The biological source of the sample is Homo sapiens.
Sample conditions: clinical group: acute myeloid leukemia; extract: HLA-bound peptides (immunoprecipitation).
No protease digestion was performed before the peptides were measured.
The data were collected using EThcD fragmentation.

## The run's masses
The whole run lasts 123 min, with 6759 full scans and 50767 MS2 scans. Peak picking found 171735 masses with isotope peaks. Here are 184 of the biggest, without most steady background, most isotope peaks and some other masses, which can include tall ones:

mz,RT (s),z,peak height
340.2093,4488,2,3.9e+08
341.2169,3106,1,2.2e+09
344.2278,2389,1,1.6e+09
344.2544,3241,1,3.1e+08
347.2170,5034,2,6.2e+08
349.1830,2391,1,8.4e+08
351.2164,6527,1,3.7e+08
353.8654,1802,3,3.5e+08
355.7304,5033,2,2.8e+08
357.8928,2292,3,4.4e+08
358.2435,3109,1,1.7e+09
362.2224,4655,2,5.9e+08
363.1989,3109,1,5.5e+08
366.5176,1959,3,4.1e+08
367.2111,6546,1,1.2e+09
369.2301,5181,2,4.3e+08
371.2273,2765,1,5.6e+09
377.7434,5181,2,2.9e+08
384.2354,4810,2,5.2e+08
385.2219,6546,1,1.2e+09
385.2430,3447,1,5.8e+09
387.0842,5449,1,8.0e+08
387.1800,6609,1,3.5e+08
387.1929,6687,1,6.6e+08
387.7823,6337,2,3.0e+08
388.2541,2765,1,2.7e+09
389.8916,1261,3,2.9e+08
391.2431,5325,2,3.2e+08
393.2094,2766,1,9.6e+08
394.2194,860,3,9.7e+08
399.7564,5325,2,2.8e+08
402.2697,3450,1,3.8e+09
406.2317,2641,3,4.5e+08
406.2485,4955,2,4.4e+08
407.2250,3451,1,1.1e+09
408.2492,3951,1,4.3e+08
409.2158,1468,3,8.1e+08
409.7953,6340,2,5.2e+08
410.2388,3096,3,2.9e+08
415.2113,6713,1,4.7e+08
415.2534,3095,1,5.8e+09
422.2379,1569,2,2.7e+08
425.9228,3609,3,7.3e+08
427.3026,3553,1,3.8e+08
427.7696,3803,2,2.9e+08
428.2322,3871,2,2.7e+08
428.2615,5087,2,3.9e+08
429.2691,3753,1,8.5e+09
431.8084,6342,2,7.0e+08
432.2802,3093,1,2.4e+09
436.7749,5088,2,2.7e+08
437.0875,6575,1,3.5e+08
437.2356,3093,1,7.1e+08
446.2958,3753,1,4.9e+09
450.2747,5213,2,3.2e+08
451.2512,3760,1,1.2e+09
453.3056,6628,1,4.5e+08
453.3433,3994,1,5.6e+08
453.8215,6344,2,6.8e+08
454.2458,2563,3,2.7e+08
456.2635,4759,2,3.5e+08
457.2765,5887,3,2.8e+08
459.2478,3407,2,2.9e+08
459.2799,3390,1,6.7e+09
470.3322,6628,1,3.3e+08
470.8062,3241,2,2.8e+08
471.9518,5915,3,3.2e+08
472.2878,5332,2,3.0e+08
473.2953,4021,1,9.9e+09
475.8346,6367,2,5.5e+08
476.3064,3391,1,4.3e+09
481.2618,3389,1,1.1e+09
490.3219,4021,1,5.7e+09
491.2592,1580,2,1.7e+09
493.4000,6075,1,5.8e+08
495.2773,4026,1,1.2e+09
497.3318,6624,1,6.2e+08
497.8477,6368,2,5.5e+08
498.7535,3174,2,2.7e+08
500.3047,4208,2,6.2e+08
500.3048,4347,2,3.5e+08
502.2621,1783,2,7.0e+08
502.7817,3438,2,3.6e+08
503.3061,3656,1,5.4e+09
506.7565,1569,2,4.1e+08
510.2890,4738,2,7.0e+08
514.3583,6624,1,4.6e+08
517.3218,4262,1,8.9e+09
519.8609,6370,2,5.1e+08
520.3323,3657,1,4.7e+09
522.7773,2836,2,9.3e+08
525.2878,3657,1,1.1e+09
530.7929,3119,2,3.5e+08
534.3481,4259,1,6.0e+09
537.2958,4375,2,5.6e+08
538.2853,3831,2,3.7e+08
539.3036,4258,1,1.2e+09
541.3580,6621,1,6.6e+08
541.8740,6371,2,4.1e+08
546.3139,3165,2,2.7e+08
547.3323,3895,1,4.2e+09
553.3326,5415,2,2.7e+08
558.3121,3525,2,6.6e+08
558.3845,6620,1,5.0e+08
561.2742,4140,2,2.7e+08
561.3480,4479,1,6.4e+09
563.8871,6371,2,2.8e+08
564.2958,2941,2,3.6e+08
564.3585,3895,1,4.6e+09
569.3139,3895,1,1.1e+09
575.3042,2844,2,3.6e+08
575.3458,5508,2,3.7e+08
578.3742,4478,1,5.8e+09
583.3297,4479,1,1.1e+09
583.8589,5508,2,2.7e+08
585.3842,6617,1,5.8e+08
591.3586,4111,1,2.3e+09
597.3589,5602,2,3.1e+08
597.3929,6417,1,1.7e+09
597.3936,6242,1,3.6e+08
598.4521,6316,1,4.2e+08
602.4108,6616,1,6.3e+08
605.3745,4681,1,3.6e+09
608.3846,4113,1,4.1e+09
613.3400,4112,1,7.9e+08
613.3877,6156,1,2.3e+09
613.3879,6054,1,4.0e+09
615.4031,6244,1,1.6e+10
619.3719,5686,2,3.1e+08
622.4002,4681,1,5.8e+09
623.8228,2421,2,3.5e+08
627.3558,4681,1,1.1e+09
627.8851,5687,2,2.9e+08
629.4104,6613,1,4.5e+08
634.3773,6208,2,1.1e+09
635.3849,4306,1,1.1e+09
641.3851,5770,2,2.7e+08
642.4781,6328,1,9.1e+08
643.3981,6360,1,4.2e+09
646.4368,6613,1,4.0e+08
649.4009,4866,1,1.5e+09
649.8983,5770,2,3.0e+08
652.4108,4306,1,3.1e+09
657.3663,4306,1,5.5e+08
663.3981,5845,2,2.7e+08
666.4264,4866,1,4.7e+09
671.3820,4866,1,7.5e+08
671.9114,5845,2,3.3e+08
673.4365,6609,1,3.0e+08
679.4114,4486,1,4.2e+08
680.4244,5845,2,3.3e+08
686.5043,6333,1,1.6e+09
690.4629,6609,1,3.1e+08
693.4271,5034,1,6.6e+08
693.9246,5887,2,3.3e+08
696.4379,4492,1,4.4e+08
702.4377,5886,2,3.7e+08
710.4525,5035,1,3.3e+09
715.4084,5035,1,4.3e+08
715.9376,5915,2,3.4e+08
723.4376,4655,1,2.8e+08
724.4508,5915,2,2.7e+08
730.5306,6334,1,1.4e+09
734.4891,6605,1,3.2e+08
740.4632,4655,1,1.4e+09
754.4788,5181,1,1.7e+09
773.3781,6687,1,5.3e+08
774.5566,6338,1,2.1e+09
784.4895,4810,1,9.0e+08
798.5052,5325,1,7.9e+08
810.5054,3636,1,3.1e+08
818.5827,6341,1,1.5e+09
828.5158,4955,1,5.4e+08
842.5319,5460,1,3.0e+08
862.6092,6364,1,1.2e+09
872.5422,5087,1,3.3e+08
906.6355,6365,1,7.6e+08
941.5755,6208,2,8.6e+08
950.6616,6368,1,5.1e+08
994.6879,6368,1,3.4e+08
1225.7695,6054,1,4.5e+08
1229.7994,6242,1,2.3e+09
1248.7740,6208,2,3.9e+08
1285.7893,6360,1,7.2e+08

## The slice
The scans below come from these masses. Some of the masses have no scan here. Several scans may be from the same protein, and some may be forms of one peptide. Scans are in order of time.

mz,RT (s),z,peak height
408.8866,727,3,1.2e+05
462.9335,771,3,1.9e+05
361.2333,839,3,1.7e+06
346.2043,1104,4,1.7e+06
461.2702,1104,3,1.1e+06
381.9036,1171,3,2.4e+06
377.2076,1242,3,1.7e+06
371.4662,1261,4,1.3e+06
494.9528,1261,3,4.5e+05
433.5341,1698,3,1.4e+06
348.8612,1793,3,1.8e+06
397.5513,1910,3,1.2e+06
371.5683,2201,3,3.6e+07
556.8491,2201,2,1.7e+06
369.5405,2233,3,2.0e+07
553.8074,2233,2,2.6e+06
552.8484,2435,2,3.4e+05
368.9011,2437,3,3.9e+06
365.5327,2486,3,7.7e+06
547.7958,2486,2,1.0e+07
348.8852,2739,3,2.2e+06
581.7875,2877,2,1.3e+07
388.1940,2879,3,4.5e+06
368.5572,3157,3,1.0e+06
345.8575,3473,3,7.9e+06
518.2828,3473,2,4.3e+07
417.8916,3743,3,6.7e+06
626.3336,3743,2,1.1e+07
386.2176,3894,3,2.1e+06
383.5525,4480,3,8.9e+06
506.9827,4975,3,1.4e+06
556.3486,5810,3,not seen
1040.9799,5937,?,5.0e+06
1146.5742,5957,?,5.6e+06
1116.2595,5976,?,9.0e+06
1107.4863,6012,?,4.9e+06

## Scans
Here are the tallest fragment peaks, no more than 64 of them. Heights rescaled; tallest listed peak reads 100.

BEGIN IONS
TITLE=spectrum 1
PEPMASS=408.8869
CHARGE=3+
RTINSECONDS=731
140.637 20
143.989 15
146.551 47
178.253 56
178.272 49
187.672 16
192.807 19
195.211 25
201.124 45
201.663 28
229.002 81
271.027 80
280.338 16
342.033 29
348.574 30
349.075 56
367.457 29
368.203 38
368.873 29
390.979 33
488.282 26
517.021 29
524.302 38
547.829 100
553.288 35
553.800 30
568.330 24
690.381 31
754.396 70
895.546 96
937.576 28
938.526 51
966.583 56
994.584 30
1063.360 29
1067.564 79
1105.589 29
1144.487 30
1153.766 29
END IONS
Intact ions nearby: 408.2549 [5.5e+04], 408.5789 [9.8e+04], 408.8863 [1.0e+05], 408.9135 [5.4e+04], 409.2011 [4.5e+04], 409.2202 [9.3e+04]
Candidate peptides:
  NVHRTEAIER (prob. 98%)
Matched peaks: y4+ 488.282, c3+ 368.203, c4+ 524.302, c6+ 754.396, c8+ 938.526, c9+ 1067.564

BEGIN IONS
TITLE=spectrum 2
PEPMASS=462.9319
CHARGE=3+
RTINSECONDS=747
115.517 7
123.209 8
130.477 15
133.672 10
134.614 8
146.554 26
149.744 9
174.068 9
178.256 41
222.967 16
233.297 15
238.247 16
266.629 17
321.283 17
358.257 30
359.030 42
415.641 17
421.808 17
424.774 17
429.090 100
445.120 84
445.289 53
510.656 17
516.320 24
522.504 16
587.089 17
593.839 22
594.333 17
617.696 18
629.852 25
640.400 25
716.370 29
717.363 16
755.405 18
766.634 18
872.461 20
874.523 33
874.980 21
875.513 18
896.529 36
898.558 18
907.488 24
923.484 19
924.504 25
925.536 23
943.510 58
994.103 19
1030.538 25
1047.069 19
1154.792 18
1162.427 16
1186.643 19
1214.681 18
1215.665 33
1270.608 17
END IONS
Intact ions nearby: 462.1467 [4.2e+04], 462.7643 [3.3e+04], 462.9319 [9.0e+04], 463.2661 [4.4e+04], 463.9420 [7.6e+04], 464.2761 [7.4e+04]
Candidate peptides:
  RLASARTTNPTAK (prob. 98%)
Matched peaks: z7+ 716.370, z8+ 872.461, z9+ 943.510, z10+ 1030.538, z12+ 1214.681, c3+ 358.257, c4+ 445.289, c5+ 516.320, c8+ 874.523, c11+ 1186.643, c11++ 593.839, z12+H+ 1215.665

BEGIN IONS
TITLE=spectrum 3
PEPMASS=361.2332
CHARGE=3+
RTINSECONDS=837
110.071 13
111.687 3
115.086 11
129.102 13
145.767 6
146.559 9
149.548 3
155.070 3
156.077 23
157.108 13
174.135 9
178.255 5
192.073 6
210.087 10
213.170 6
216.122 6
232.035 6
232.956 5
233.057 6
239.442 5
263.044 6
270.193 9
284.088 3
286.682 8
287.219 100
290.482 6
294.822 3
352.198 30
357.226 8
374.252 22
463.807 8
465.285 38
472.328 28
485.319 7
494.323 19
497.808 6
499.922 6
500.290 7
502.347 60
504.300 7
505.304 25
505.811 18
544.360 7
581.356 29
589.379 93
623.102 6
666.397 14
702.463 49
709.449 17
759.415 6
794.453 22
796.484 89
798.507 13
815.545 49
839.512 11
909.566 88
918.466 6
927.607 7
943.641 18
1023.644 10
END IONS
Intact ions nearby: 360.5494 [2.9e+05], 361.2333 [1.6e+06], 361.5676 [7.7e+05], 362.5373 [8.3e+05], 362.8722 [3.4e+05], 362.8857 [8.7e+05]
Candidate peptides:
  RLSKSIIKH (prob. 99%)
Matched peaks: y1+ 156.077, z4+ 494.323, z5+ 581.356, z6+ 709.449, z7+ 796.484, z8+ 909.566, b2+ 270.193, b3+ 357.226, b4+ 485.319, b5++ 286.682, b8++ 463.807, c1+ 174.135, c2+ 287.219, c3+ 374.252, c4+ 502.347, c5+ 589.379, c6+ 702.463, c7+ 815.545, c8+ 943.641, c8++ 472.328, immonium H 110.071

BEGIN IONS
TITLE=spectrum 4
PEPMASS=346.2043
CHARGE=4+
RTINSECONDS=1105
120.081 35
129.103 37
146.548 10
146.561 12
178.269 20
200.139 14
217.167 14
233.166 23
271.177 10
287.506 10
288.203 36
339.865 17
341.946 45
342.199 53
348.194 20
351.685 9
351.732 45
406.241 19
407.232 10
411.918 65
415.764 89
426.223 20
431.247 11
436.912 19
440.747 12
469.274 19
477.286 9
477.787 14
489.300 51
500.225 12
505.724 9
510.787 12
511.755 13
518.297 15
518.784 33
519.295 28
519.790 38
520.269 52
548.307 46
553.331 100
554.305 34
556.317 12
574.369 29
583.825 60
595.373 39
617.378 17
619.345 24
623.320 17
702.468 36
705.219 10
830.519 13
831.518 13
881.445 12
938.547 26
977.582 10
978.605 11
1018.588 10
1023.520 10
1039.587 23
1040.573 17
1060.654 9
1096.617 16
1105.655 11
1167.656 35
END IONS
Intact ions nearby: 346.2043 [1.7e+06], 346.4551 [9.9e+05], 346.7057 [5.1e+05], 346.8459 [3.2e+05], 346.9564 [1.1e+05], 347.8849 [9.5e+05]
Candidate peptides:
  KAAGTKKQFQKF (prob. 99%)
Matched peaks: y7++ 477.286, y9++ 556.317, z7++ 469.274, z8++ 519.790, z9++ 548.307, z10++ 583.825, z11++ 619.345, b2+ 200.139, b3+ 271.177, b11+++ 406.241, c2+ 217.167, c3+ 288.203, c6+ 574.369, c7+ 702.468, c7++ 351.732, c8+ 830.519, c8++ 415.764, c9+ 977.582, c9++ 489.300, c10+ 1105.655, c10++ 553.331, c11++ 617.378, c11+++ 411.918, y8-NH3++ 519.295, z3+H+ 407.232, z7+H+ 938.547, z9+H+ 1096.617, z10+H+ 1167.656, parent-NH3++++ 341.946, immonium F 120.081, parent-NH3++++ isotope 342.199, c8+ isotope 831.518

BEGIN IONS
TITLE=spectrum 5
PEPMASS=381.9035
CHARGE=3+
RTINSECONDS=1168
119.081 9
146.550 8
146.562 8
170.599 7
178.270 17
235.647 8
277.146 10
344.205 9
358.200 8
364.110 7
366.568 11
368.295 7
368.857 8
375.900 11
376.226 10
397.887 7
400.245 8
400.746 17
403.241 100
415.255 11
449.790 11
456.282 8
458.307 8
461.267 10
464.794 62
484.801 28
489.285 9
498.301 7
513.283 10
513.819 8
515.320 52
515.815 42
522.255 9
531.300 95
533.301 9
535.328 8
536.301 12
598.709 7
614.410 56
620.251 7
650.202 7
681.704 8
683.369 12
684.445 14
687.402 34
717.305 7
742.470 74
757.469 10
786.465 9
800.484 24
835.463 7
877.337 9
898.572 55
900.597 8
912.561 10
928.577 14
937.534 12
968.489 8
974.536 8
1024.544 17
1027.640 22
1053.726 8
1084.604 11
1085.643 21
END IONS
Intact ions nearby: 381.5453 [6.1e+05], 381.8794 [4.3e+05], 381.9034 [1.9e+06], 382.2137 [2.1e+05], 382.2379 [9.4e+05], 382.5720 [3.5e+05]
Candidate peptides:
  TQRQRLKTL (prob. 99%)
Matched peaks: z4+ 458.307, z5+ 614.410, z6+ 742.470, z7+ 898.572, z7++ 449.790, z8++ 513.819, b7++ 456.282, c1+ 119.081, c3+ 403.241, c4+ 531.300, c5+ 687.402, c5++ 344.205, c6+ 800.484, c6++ 400.746, c7+ 928.577, c7++ 464.794, c8++ 515.320, z8+H+ 1027.640, parent-H2O+++ 375.900, parent-NH3+++ 376.226

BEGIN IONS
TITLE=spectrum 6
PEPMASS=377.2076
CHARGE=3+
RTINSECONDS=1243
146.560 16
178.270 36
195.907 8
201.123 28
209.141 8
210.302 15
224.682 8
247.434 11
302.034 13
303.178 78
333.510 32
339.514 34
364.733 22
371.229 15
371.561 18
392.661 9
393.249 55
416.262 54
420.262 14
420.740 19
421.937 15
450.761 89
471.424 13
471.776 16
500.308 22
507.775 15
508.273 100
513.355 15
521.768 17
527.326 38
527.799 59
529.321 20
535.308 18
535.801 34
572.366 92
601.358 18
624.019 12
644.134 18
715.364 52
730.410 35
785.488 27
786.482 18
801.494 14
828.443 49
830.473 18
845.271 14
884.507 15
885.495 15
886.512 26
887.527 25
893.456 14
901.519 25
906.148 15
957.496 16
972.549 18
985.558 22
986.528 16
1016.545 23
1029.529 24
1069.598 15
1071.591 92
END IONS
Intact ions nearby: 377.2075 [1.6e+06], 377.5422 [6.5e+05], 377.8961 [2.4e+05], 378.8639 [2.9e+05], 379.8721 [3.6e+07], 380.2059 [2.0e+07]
Candidate peptides:
  ERIRRGDDL (prob. 90%)
  ERLRRGDDL (prob. 10%)
The I/L forms fit the peaks equally well.
Matched peaks under the best match: z6+ 715.364, z7+ 828.443, c2+ 303.178, c3+ 416.262, c4+ 572.366, c5++ 364.733, c6+ 785.488, c6++ 393.249, c7++ 450.761, c8++ 508.273, z8+H+ 985.558

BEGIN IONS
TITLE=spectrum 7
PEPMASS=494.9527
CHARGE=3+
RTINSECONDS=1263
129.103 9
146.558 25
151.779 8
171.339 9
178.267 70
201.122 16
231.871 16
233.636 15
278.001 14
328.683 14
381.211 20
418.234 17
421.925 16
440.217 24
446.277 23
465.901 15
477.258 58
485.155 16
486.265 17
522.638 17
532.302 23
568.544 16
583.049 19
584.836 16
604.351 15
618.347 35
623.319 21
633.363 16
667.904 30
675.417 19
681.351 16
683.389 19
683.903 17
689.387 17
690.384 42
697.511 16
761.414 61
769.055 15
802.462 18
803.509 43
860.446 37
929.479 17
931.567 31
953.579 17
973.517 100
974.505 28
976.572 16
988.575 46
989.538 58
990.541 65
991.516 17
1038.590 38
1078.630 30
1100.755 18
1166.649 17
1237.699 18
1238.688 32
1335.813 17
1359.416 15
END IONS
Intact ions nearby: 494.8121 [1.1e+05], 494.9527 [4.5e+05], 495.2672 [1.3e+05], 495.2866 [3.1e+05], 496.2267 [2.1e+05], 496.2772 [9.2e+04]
Relative to scan 4, this peptide measures about 101.05 Da heavier. Moved by the same mass, divided by the ion's charge: scan 4's c6+ to 675.417 (c7+ here), c7+ to 803.509 (c8+ here), c8+ to 931.567 (c9+ here), c9+ to 1078.630 (c10+ here), c11++ to 667.904 (c12++ here).
Candidate peptides:
  TKAAGTKKQFQKF (prob. 99%)
Matched peaks: z5+ 681.351, z8+ 1038.590, z10+ 1166.649, z11+ 1237.699, z12++ 683.389, c5+ 446.277, c7+ 675.417, c8+ 803.509, c9+ 931.567, c10+ 1078.630, c12++ 667.904, y11-H2O++ 618.347, z11+H+ 1238.688

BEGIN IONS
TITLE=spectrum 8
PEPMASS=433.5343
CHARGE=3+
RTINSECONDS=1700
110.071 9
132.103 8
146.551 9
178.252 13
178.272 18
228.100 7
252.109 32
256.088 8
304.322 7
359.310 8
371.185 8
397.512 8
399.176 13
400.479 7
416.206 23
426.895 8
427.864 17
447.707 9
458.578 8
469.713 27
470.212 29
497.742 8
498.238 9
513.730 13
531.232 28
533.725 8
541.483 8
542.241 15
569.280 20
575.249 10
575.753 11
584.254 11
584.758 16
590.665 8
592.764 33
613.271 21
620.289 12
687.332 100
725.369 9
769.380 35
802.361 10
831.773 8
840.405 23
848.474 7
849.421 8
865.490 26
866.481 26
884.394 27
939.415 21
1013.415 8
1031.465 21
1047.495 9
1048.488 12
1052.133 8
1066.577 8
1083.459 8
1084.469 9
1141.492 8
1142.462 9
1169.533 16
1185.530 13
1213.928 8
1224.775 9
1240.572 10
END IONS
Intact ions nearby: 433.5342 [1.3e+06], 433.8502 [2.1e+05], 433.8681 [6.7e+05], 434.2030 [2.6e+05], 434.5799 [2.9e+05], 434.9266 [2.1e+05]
Candidate peptides:
  NHFDRDHSGTL (prob. 99%)
Matched peaks: y1+ 132.103, y9+ 1047.495, y10++ 592.764, z5+ 498.238, z6+ 613.271, z7+ 769.380, z8+ 884.394, z9+ 1031.465, z10++ 584.758, b2+ 252.109, b3+ 399.176, b9++ 533.725, b10++ 584.254, c3+ 416.206, c4+ 531.232, c5+ 687.332, c6+ 802.361, c7+ 939.415, c7++ 470.212, c8++ 513.730, c9+ 1083.459, c9++ 542.241, z10+H+ 1169.533, b10-H2O++ 575.249, a3+ 371.185, parent-NH3+++ 427.864, immonium H 110.071, b10-H2O++ isotope 575.753, c9+ isotope 1084.469

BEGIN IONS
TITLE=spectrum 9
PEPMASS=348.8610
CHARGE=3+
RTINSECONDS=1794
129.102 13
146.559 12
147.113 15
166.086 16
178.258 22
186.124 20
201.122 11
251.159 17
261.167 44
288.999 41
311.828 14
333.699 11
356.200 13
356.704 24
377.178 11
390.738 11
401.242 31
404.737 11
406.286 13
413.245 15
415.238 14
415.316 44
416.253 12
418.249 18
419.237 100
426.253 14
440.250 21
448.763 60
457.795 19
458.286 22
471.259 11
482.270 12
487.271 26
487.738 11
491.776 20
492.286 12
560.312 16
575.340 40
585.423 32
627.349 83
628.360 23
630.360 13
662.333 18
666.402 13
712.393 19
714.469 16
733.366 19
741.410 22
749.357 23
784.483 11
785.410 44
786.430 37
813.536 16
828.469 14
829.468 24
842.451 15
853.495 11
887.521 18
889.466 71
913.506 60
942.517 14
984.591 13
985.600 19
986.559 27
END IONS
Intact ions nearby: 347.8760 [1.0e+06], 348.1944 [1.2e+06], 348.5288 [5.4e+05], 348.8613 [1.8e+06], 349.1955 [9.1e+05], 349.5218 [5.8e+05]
Candidate peptides:
  SRTGRHLAF (prob. 99%)
Matched peaks: y1+ 166.086, y4+ 487.271, z5+ 627.349, z7+ 785.410, z8++ 471.259, b7++ 404.737, b8++ 440.250, c2+ 261.167, c4+ 419.237, c5+ 575.340, c6+ 712.393, c6++ 356.704, c7++ 413.245, c8++ 448.763, z5+H+ 628.360, z7+H+ 786.430

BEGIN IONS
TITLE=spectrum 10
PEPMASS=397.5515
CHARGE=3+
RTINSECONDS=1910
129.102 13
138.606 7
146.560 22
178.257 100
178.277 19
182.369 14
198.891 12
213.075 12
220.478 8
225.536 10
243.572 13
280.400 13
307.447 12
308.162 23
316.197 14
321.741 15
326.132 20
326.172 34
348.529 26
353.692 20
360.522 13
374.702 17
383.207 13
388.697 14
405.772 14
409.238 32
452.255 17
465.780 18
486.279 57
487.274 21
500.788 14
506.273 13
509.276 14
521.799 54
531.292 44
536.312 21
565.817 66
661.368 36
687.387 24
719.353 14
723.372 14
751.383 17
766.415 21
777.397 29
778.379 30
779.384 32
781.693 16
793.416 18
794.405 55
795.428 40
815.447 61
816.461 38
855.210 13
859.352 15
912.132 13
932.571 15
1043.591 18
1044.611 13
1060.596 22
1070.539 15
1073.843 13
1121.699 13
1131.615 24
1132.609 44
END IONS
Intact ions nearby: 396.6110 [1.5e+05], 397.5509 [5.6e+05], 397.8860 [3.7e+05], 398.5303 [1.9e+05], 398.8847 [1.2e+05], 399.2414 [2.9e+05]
Candidate peptides:
  DELRRQRAF (prob. 99%)
Matched peaks: y7+++ 316.197, z5+ 661.368, z6++ 409.238, z7++ 465.780, c4+ 531.292, c5+ 687.387, c6+ 815.447, c7++ 486.279, c8++ 521.799, y6-NH3+ 816.461, z4+H+ 506.273

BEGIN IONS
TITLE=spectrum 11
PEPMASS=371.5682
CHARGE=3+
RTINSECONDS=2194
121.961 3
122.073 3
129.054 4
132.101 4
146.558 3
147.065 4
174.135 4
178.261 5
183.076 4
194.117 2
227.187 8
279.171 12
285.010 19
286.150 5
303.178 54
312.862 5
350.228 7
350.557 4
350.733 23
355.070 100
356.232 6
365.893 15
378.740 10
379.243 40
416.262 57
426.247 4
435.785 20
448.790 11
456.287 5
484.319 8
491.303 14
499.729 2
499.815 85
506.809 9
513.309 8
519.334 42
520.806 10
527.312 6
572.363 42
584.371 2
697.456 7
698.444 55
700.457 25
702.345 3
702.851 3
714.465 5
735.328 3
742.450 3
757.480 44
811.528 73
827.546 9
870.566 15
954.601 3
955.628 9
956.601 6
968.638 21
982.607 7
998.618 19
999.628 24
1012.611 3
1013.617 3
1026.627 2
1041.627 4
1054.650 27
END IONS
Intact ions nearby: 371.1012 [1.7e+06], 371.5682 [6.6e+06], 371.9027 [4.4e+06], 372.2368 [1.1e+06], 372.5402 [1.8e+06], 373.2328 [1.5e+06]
Candidate peptides:
  ERIRKGLQL (prob. 99%)
Matched peaks: y1+ 132.101, y6+ 714.465, y7+ 827.546, z6+ 698.444, z7+ 811.528, z8++ 484.319, b2+ 286.150, b8++ 491.303, c2+ 303.178, c3+ 416.262, c4+ 572.363, c5+ 700.457, c5++ 350.733, c6+ 757.480, c6++ 379.243, c7+ 870.566, c7++ 435.785, c8+ 998.618, c8++ 499.815, z8+H+ 968.638, parent-NH3+++ 365.893

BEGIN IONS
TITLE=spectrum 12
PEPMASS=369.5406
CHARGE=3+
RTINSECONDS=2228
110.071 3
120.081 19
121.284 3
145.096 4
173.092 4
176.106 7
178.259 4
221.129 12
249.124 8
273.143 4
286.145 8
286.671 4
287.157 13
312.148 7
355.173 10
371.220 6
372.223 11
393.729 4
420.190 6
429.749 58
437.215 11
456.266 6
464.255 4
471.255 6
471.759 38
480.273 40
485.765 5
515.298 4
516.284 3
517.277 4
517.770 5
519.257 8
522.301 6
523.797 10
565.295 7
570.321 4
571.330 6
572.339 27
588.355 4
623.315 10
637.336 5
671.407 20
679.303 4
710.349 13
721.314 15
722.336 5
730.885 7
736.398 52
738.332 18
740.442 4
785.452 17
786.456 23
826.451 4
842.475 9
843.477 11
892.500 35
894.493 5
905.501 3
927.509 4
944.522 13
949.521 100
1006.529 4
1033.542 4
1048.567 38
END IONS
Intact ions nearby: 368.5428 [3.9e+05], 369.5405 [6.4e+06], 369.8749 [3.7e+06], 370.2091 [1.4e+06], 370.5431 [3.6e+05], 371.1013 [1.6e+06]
Candidate peptides:
  FTGNVSIRGR (prob. 99%)
Matched peaks: y5+ 588.355, y8++ 429.749, y9++ 480.273, z3+ 372.223, z5+ 572.339, z5++ 286.671, z6+ 671.407, z7+ 785.452, z8+ 842.475, b2+ 249.124, b4+ 420.190, b5+ 519.257, c4+ 437.215, c6+ 623.315, c7+ 736.398, c8+ 892.500, c9+ 949.521, y5-NH3+ 571.330, y9-NH3++ 471.759, z7+H+ 786.456, z8+H+ 843.477, z9+H+ 944.522, a2+ 221.129, immonium F 120.081

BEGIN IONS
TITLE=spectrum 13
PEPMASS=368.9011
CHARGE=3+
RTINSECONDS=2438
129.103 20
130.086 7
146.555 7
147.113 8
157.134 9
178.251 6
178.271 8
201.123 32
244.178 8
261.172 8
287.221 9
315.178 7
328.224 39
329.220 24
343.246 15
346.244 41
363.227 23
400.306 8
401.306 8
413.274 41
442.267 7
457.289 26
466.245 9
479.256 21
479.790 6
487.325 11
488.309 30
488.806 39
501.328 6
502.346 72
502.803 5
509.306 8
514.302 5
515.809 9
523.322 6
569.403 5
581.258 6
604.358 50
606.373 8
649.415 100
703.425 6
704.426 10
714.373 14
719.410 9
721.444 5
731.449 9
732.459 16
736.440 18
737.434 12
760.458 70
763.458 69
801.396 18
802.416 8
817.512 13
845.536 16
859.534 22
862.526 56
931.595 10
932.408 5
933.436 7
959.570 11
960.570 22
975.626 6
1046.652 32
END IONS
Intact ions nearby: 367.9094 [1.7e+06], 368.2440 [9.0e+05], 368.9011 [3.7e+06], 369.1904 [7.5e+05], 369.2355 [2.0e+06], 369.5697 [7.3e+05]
Candidate peptides:
  KTVRFNVLK (prob. 99%)
Matched peaks: y1+ 147.113, y8++ 488.806, z2+ 244.178, z3+ 343.246, z4+ 457.289, z5+ 604.358, z6+ 760.458, z7+ 859.534, z8+ 960.570, b3+ 329.220, b8++ 479.790, c3+ 346.244, c4+ 502.346, c5+ 649.415, c6+ 763.458, c7+ 862.526, c8++ 488.309, y1-H2O+ 129.103, y1-NH3+ 130.086, y8-NH3+ 959.570, parent-NH3+++ 363.227, int(TV) 201.123

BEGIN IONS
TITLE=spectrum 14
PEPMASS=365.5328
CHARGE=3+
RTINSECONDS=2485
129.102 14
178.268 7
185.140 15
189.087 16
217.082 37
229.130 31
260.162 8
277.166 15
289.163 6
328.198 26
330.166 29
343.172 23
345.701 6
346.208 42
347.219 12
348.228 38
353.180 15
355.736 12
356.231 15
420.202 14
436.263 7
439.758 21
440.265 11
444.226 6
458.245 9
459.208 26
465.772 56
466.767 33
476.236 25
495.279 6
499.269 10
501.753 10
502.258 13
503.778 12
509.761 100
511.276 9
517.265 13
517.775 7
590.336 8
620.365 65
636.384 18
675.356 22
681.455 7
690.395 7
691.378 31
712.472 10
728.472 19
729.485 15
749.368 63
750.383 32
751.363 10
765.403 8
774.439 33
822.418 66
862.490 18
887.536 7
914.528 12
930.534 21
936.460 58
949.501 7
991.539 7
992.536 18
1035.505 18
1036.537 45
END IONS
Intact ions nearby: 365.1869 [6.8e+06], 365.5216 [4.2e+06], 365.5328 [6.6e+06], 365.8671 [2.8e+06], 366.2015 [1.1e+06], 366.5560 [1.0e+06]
Candidate peptides:
  SEIEAKVRY (prob. 99%)
Matched peaks: y5+ 636.384, y7++ 439.758, z5+ 620.365, z7+ 862.490, z8+ 991.539, b2+ 217.082, b3+ 330.166, b4+ 459.208, c4+ 476.236, c7+ 774.439, c8+ 930.534, c8++ 465.772, y8-H2O++ 495.279, z8+H+ 992.536, a2+ 189.087

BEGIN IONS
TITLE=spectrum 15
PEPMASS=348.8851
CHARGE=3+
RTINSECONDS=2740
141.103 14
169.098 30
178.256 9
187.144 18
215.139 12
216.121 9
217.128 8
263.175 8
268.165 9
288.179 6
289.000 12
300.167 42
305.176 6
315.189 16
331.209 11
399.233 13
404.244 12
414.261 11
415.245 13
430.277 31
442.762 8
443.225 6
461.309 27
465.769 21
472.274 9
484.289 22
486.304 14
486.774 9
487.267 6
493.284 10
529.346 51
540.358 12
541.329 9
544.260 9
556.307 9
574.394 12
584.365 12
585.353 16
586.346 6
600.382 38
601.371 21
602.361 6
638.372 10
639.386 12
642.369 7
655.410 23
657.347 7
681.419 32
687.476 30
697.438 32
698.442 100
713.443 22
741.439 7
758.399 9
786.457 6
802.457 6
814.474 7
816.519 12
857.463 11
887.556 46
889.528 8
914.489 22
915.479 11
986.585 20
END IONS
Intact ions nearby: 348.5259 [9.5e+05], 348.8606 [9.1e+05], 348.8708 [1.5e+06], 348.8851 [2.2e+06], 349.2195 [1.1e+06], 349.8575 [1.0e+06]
Candidate peptides:
  TLTKIIEAR (prob. 99%)
Matched peaks: y5+ 601.371, z5+ 585.353, z6+ 713.443, b2+ 215.139, c4+ 461.309, c5+ 574.394, c6+ 687.476, c7+ 816.519, c8+ 887.556, a2+ 187.144

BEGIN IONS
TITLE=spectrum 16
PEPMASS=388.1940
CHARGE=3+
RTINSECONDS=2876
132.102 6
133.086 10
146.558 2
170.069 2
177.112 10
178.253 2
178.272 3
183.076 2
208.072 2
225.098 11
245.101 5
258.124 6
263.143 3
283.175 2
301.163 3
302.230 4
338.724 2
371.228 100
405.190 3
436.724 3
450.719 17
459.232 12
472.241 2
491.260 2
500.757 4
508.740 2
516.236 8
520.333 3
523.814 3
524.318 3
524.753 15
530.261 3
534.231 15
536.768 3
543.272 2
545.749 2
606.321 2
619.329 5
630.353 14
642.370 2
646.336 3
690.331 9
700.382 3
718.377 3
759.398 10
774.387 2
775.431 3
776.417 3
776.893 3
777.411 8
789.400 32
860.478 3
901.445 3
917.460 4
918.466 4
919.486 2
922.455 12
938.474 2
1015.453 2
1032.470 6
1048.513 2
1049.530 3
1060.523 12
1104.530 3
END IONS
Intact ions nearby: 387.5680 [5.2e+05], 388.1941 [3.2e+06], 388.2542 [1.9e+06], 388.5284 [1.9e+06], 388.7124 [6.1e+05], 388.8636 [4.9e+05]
Candidate peptides:
  SHYERVQML (prob. 99%)
Matched peaks: y1+ 132.102, y2+ 263.143, y7+ 938.474, z5+ 630.353, z6+ 759.398, z7+ 922.455, z8++ 530.261, b2+ 225.098, b7++ 450.719, b8++ 516.236, c3+ 405.190, c4+ 534.231, c5+ 690.331, c6+ 789.400, c7+ 917.460, c7++ 459.232, c8+ 1048.513, c8++ 524.753, z8+H+ 1060.523, c7+ isotope 918.466

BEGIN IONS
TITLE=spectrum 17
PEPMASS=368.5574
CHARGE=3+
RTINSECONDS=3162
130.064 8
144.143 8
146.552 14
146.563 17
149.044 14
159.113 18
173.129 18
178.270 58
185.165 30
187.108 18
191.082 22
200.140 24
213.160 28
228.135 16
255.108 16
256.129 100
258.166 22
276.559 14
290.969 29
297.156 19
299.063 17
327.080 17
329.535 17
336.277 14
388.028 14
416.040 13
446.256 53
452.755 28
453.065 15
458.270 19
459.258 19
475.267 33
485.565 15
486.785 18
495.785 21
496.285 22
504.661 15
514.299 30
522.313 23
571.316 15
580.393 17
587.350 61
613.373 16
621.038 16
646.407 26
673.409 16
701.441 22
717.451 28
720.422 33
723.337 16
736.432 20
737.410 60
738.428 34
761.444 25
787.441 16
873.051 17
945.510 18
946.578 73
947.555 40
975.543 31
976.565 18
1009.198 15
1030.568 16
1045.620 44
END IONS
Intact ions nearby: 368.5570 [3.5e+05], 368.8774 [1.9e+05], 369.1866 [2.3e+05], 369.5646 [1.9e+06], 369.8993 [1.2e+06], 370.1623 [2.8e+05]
Candidate peptides:
  IVNDKLFVR (prob. 99%)
Matched peaks: y7++ 446.256, y8++ 495.785, z2+ 258.166, z5+ 646.407, z6+ 761.444, b2+ 213.160, c4+ 459.258, c5+ 587.350, c8+ 946.578, y8-H2O++ 486.785, a2+ 185.165, y8++ isotope 496.285

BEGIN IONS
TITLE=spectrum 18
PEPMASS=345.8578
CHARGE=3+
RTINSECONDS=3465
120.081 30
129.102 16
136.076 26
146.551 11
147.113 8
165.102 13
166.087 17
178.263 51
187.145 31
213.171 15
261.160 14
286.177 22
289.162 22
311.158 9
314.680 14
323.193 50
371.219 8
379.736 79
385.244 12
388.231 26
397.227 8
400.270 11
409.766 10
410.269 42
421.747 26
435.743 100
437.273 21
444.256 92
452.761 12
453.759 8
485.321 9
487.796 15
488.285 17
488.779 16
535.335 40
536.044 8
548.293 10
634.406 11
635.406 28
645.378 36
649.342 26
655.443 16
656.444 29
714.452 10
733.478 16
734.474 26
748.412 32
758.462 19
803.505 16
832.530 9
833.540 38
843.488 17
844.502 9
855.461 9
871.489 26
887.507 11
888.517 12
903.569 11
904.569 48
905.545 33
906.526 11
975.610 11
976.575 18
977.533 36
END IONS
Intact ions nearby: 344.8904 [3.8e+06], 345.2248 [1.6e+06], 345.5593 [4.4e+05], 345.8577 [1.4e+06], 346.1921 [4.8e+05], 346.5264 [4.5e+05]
Candidate peptides:
  DRVTRLEF (prob. 99%)
Matched peaks: y1+ 166.087, z4+ 548.293, z5+ 649.342, z6+ 748.412, z7++ 452.761, b5++ 314.680, b6++ 371.219, b7++ 435.743, c2+ 289.162, c3+ 388.231, c5+ 645.378, c5++ 323.193, c6+ 758.462, c6++ 379.736, c7+ 887.507, c7++ 444.256, immonium F 120.081, c7+ isotope 888.517

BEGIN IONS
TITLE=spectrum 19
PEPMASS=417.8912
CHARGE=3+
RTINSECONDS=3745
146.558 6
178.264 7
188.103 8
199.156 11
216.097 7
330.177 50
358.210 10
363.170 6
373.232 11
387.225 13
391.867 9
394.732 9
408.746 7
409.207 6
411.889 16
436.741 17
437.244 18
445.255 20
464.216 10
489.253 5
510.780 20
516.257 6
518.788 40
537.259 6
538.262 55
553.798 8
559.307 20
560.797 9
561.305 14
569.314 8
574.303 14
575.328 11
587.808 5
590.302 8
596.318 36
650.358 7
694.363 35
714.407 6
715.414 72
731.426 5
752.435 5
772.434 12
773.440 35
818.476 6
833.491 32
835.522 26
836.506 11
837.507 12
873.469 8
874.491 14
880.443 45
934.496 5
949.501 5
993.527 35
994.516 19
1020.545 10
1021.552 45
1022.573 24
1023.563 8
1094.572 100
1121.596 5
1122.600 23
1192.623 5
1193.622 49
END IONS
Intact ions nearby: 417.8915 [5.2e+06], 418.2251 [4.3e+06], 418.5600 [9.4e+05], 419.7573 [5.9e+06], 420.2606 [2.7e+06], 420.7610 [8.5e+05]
Candidate peptides:
  NTFTGRWLTR (prob. 99%)
Matched peaks: y4+ 575.328, y5+ 731.426, y6++ 394.732, y7++ 445.255, y8++ 518.788, y9++ 569.314, z3+ 373.232, z4+ 559.307, z5+ 715.414, z5++ 358.210, z6+ 772.434, z7++ 437.244, z8+ 1020.545, z8++ 510.780, z9+ 1121.596, z9++ 561.305, b2+ 216.097, b3+ 363.170, b4+ 464.216, c5+ 538.262, c6+ 694.363, c7+ 880.443, c8+ 993.527, c9+ 1094.572, y5-NH3+ 714.407, y7-NH3++ 436.741, y9-NH3++ 560.797, z6+H+ 773.440, z7+H+ 874.491, z8+H+ 1021.552, z9+H+ 1122.600, a2+ 188.103, parent-H2O+++ 411.889

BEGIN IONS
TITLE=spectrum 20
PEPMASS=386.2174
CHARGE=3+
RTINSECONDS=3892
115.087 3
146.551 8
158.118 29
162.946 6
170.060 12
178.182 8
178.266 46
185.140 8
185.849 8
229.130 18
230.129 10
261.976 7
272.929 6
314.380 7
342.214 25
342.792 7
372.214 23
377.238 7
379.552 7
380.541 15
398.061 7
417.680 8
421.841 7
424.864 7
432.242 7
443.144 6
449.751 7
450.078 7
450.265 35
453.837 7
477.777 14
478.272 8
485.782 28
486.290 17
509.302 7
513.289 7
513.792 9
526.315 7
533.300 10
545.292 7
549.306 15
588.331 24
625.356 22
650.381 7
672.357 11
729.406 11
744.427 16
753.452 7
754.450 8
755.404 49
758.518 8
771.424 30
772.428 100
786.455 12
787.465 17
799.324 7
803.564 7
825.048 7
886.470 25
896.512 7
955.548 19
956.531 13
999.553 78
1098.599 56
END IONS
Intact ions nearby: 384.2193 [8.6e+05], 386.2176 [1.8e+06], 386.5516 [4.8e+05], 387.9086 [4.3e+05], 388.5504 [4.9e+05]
Candidate peptides:
  WAPRPFNLR (prob. 99%)
Matched peaks: y4+ 549.306, y7++ 450.265, y8++ 485.782, z4+ 533.300, z6+ 786.455, z8++ 477.777, b6+ 755.404, c5+ 625.356, c6+ 772.428, c7+ 886.470, c8+ 999.553, z8+H+ 955.548, c6-H+ 771.424, a2+ 230.129, parent-NH3+++ 380.541

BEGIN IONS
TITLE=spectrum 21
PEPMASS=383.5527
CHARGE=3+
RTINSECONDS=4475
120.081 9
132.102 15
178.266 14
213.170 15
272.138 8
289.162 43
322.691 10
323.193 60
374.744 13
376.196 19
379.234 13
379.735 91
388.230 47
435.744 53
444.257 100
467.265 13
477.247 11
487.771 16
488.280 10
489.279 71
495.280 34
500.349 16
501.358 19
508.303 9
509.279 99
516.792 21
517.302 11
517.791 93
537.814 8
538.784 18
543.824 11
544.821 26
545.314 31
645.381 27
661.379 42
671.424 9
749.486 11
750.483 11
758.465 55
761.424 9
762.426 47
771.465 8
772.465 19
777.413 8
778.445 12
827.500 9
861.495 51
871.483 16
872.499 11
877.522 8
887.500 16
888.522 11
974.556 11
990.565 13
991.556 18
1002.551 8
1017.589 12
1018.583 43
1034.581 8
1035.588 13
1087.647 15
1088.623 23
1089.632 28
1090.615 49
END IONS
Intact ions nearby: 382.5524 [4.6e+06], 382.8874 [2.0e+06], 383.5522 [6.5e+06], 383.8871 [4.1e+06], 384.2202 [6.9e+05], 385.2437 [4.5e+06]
Compared with scan 18, the neutral mass is about 113.08 Da heavier. Recurring here: scan 18's c2+, c3+, c5+, c5++, c6+, c6++, c7+ and c7++. Moved by the same mass: scan 18's z4+ to 661.379 (z5+ here), z5+ to 762.426 (z6+ here), z6+ to 861.495 (z7+ here).
Candidate peptides:
  DRVTRLEFL (prob. 99%)
Matched peaks: y1+ 132.102, y6+ 778.445, y7+ 877.522, z5+ 661.379, z6+ 762.426, z7+ 861.495, z8+ 1017.589, b2+ 272.138, b7++ 435.744, b8++ 509.279, c2+ 289.162, c3+ 388.230, c4+ 489.279, c5+ 645.381, c5++ 323.193, c6+ 758.465, c6++ 379.735, c7+ 887.500, c7++ 444.257, c8+ 1034.581, c8++ 517.791, y6-NH3+ 761.424, y8-H2O++ 508.303, immonium F 120.081

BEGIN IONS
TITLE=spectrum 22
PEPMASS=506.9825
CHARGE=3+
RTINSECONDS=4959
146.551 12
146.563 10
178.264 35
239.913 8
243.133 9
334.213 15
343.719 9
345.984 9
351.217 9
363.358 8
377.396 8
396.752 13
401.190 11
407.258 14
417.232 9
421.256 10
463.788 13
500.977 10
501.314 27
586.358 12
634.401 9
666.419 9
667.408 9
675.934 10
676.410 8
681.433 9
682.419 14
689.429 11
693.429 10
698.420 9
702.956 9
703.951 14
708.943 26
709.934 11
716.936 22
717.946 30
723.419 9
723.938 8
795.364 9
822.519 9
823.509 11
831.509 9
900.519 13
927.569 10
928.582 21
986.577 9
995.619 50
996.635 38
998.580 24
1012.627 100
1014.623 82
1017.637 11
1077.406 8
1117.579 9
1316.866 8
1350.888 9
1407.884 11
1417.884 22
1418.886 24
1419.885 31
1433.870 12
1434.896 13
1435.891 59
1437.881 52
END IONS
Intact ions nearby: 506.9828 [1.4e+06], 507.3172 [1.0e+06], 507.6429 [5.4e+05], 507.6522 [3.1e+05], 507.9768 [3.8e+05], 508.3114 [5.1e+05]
Candidate peptides: no confident match

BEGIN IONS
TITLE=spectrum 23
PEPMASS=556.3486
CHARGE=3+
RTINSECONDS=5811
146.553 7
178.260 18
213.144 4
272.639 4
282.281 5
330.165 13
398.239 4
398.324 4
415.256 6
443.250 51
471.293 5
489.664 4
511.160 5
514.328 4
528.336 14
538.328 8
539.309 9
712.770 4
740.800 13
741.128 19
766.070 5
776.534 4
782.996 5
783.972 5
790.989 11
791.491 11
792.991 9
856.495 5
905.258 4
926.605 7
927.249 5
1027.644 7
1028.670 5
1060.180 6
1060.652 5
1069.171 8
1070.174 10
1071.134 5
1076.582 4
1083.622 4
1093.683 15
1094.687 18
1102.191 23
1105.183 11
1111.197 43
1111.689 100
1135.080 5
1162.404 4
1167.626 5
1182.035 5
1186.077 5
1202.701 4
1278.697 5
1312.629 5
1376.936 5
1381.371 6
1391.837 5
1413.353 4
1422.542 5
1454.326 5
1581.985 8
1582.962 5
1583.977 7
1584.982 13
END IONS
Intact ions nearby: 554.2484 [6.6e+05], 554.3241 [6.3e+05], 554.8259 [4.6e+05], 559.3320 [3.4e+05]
Candidate peptides: no peptide assigned

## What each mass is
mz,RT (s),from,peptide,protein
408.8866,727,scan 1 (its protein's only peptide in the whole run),NVHRTEAIER,SMAD4 (rests on one peptide)
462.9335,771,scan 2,RLASARTTNPTAK,TLN1
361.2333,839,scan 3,RLSKSIIKH,AKAP11
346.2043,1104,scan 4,KAAGTKKQFQKF,RPS11
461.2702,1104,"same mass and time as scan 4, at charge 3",KAAGTKKQFQKF,RPS11
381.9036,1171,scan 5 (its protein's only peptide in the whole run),TQRQRLKTL,MBD1 (rests on one peptide)
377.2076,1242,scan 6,ERIRRGDDL,EPN1 (or a close relative)
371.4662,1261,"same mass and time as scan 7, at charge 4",TKAAGTKKQFQKF,RPS11
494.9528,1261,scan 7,TKAAGTKKQFQKF,RPS11
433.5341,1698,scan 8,NHFDRDHSGTL,ACTN1
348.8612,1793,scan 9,SRTGRHLAF,WDR46
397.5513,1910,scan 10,DELRRQRAF,AKAP11
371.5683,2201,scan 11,ERIRKGLQL,PRPF8
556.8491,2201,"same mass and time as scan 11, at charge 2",ERIRKGLQL,PRPF8
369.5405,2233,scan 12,FTGNVSIRGR,RPS11
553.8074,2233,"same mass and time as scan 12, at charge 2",FTGNVSIRGR,RPS11
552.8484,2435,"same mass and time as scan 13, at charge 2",KTVRFNVLK,RPS11
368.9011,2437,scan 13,KTVRFNVLK,RPS11
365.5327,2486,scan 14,SEIEAKVRY,TLN1
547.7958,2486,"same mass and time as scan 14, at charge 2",SEIEAKVRY,TLN1
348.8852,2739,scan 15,TLTKIIEAR,PSMB1
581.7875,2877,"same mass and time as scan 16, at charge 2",SHYERVQML,PRPF8
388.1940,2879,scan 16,SHYERVQML,PRPF8
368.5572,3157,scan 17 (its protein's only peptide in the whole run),IVNDKLFVR,NXF3 (rests on one peptide)
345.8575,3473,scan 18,DRVTRLEF,WDR46
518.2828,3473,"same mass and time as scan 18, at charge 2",DRVTRLEF,WDR46
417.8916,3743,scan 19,NTFTGRWLTR,WDR76
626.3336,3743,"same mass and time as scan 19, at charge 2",NTFTGRWLTR,WDR76
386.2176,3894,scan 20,WAPRPFNLR,PRPF8
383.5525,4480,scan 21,DRVTRLEFL,WDR46
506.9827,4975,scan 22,no label,-
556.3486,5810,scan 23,no label,-
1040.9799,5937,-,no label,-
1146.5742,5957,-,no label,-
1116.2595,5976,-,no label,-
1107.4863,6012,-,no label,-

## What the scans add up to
- Scans 2 and 14: 2 peptides of Talin-1 (TLN1, Q9Y490). These scans cover residues 290-298 and 1510-1522 of its 2541 residues.
- Scans 3 and 10: 2 peptides of A-kinase anchor protein 11 (AKAP11, Q9UKA4). These scans cover residues 597-605 and 941-949 of its 1901 residues.
- Scans 4, 7, 12 and 13: 4 peptides of Small ribosomal subunit protein uS17 (RPS11, P62280). These scans cover residues 62-71, 136-144 and 146-158 of its 158 residues.
- Scans 9, 18 and 21: 3 peptides of WD repeat-containing protein 46 (WDR46, O15213). These scans cover residues 204-212 and 276-284 of its 610 residues.
- Scans 11, 16 and 20: 3 peptides of Pre-mRNA-processing-splicing factor 8 (PRPF8, Q6P2Q9). These scans cover residues 406-414, 1745-1753 and 2254-2262 of its 2335 residues.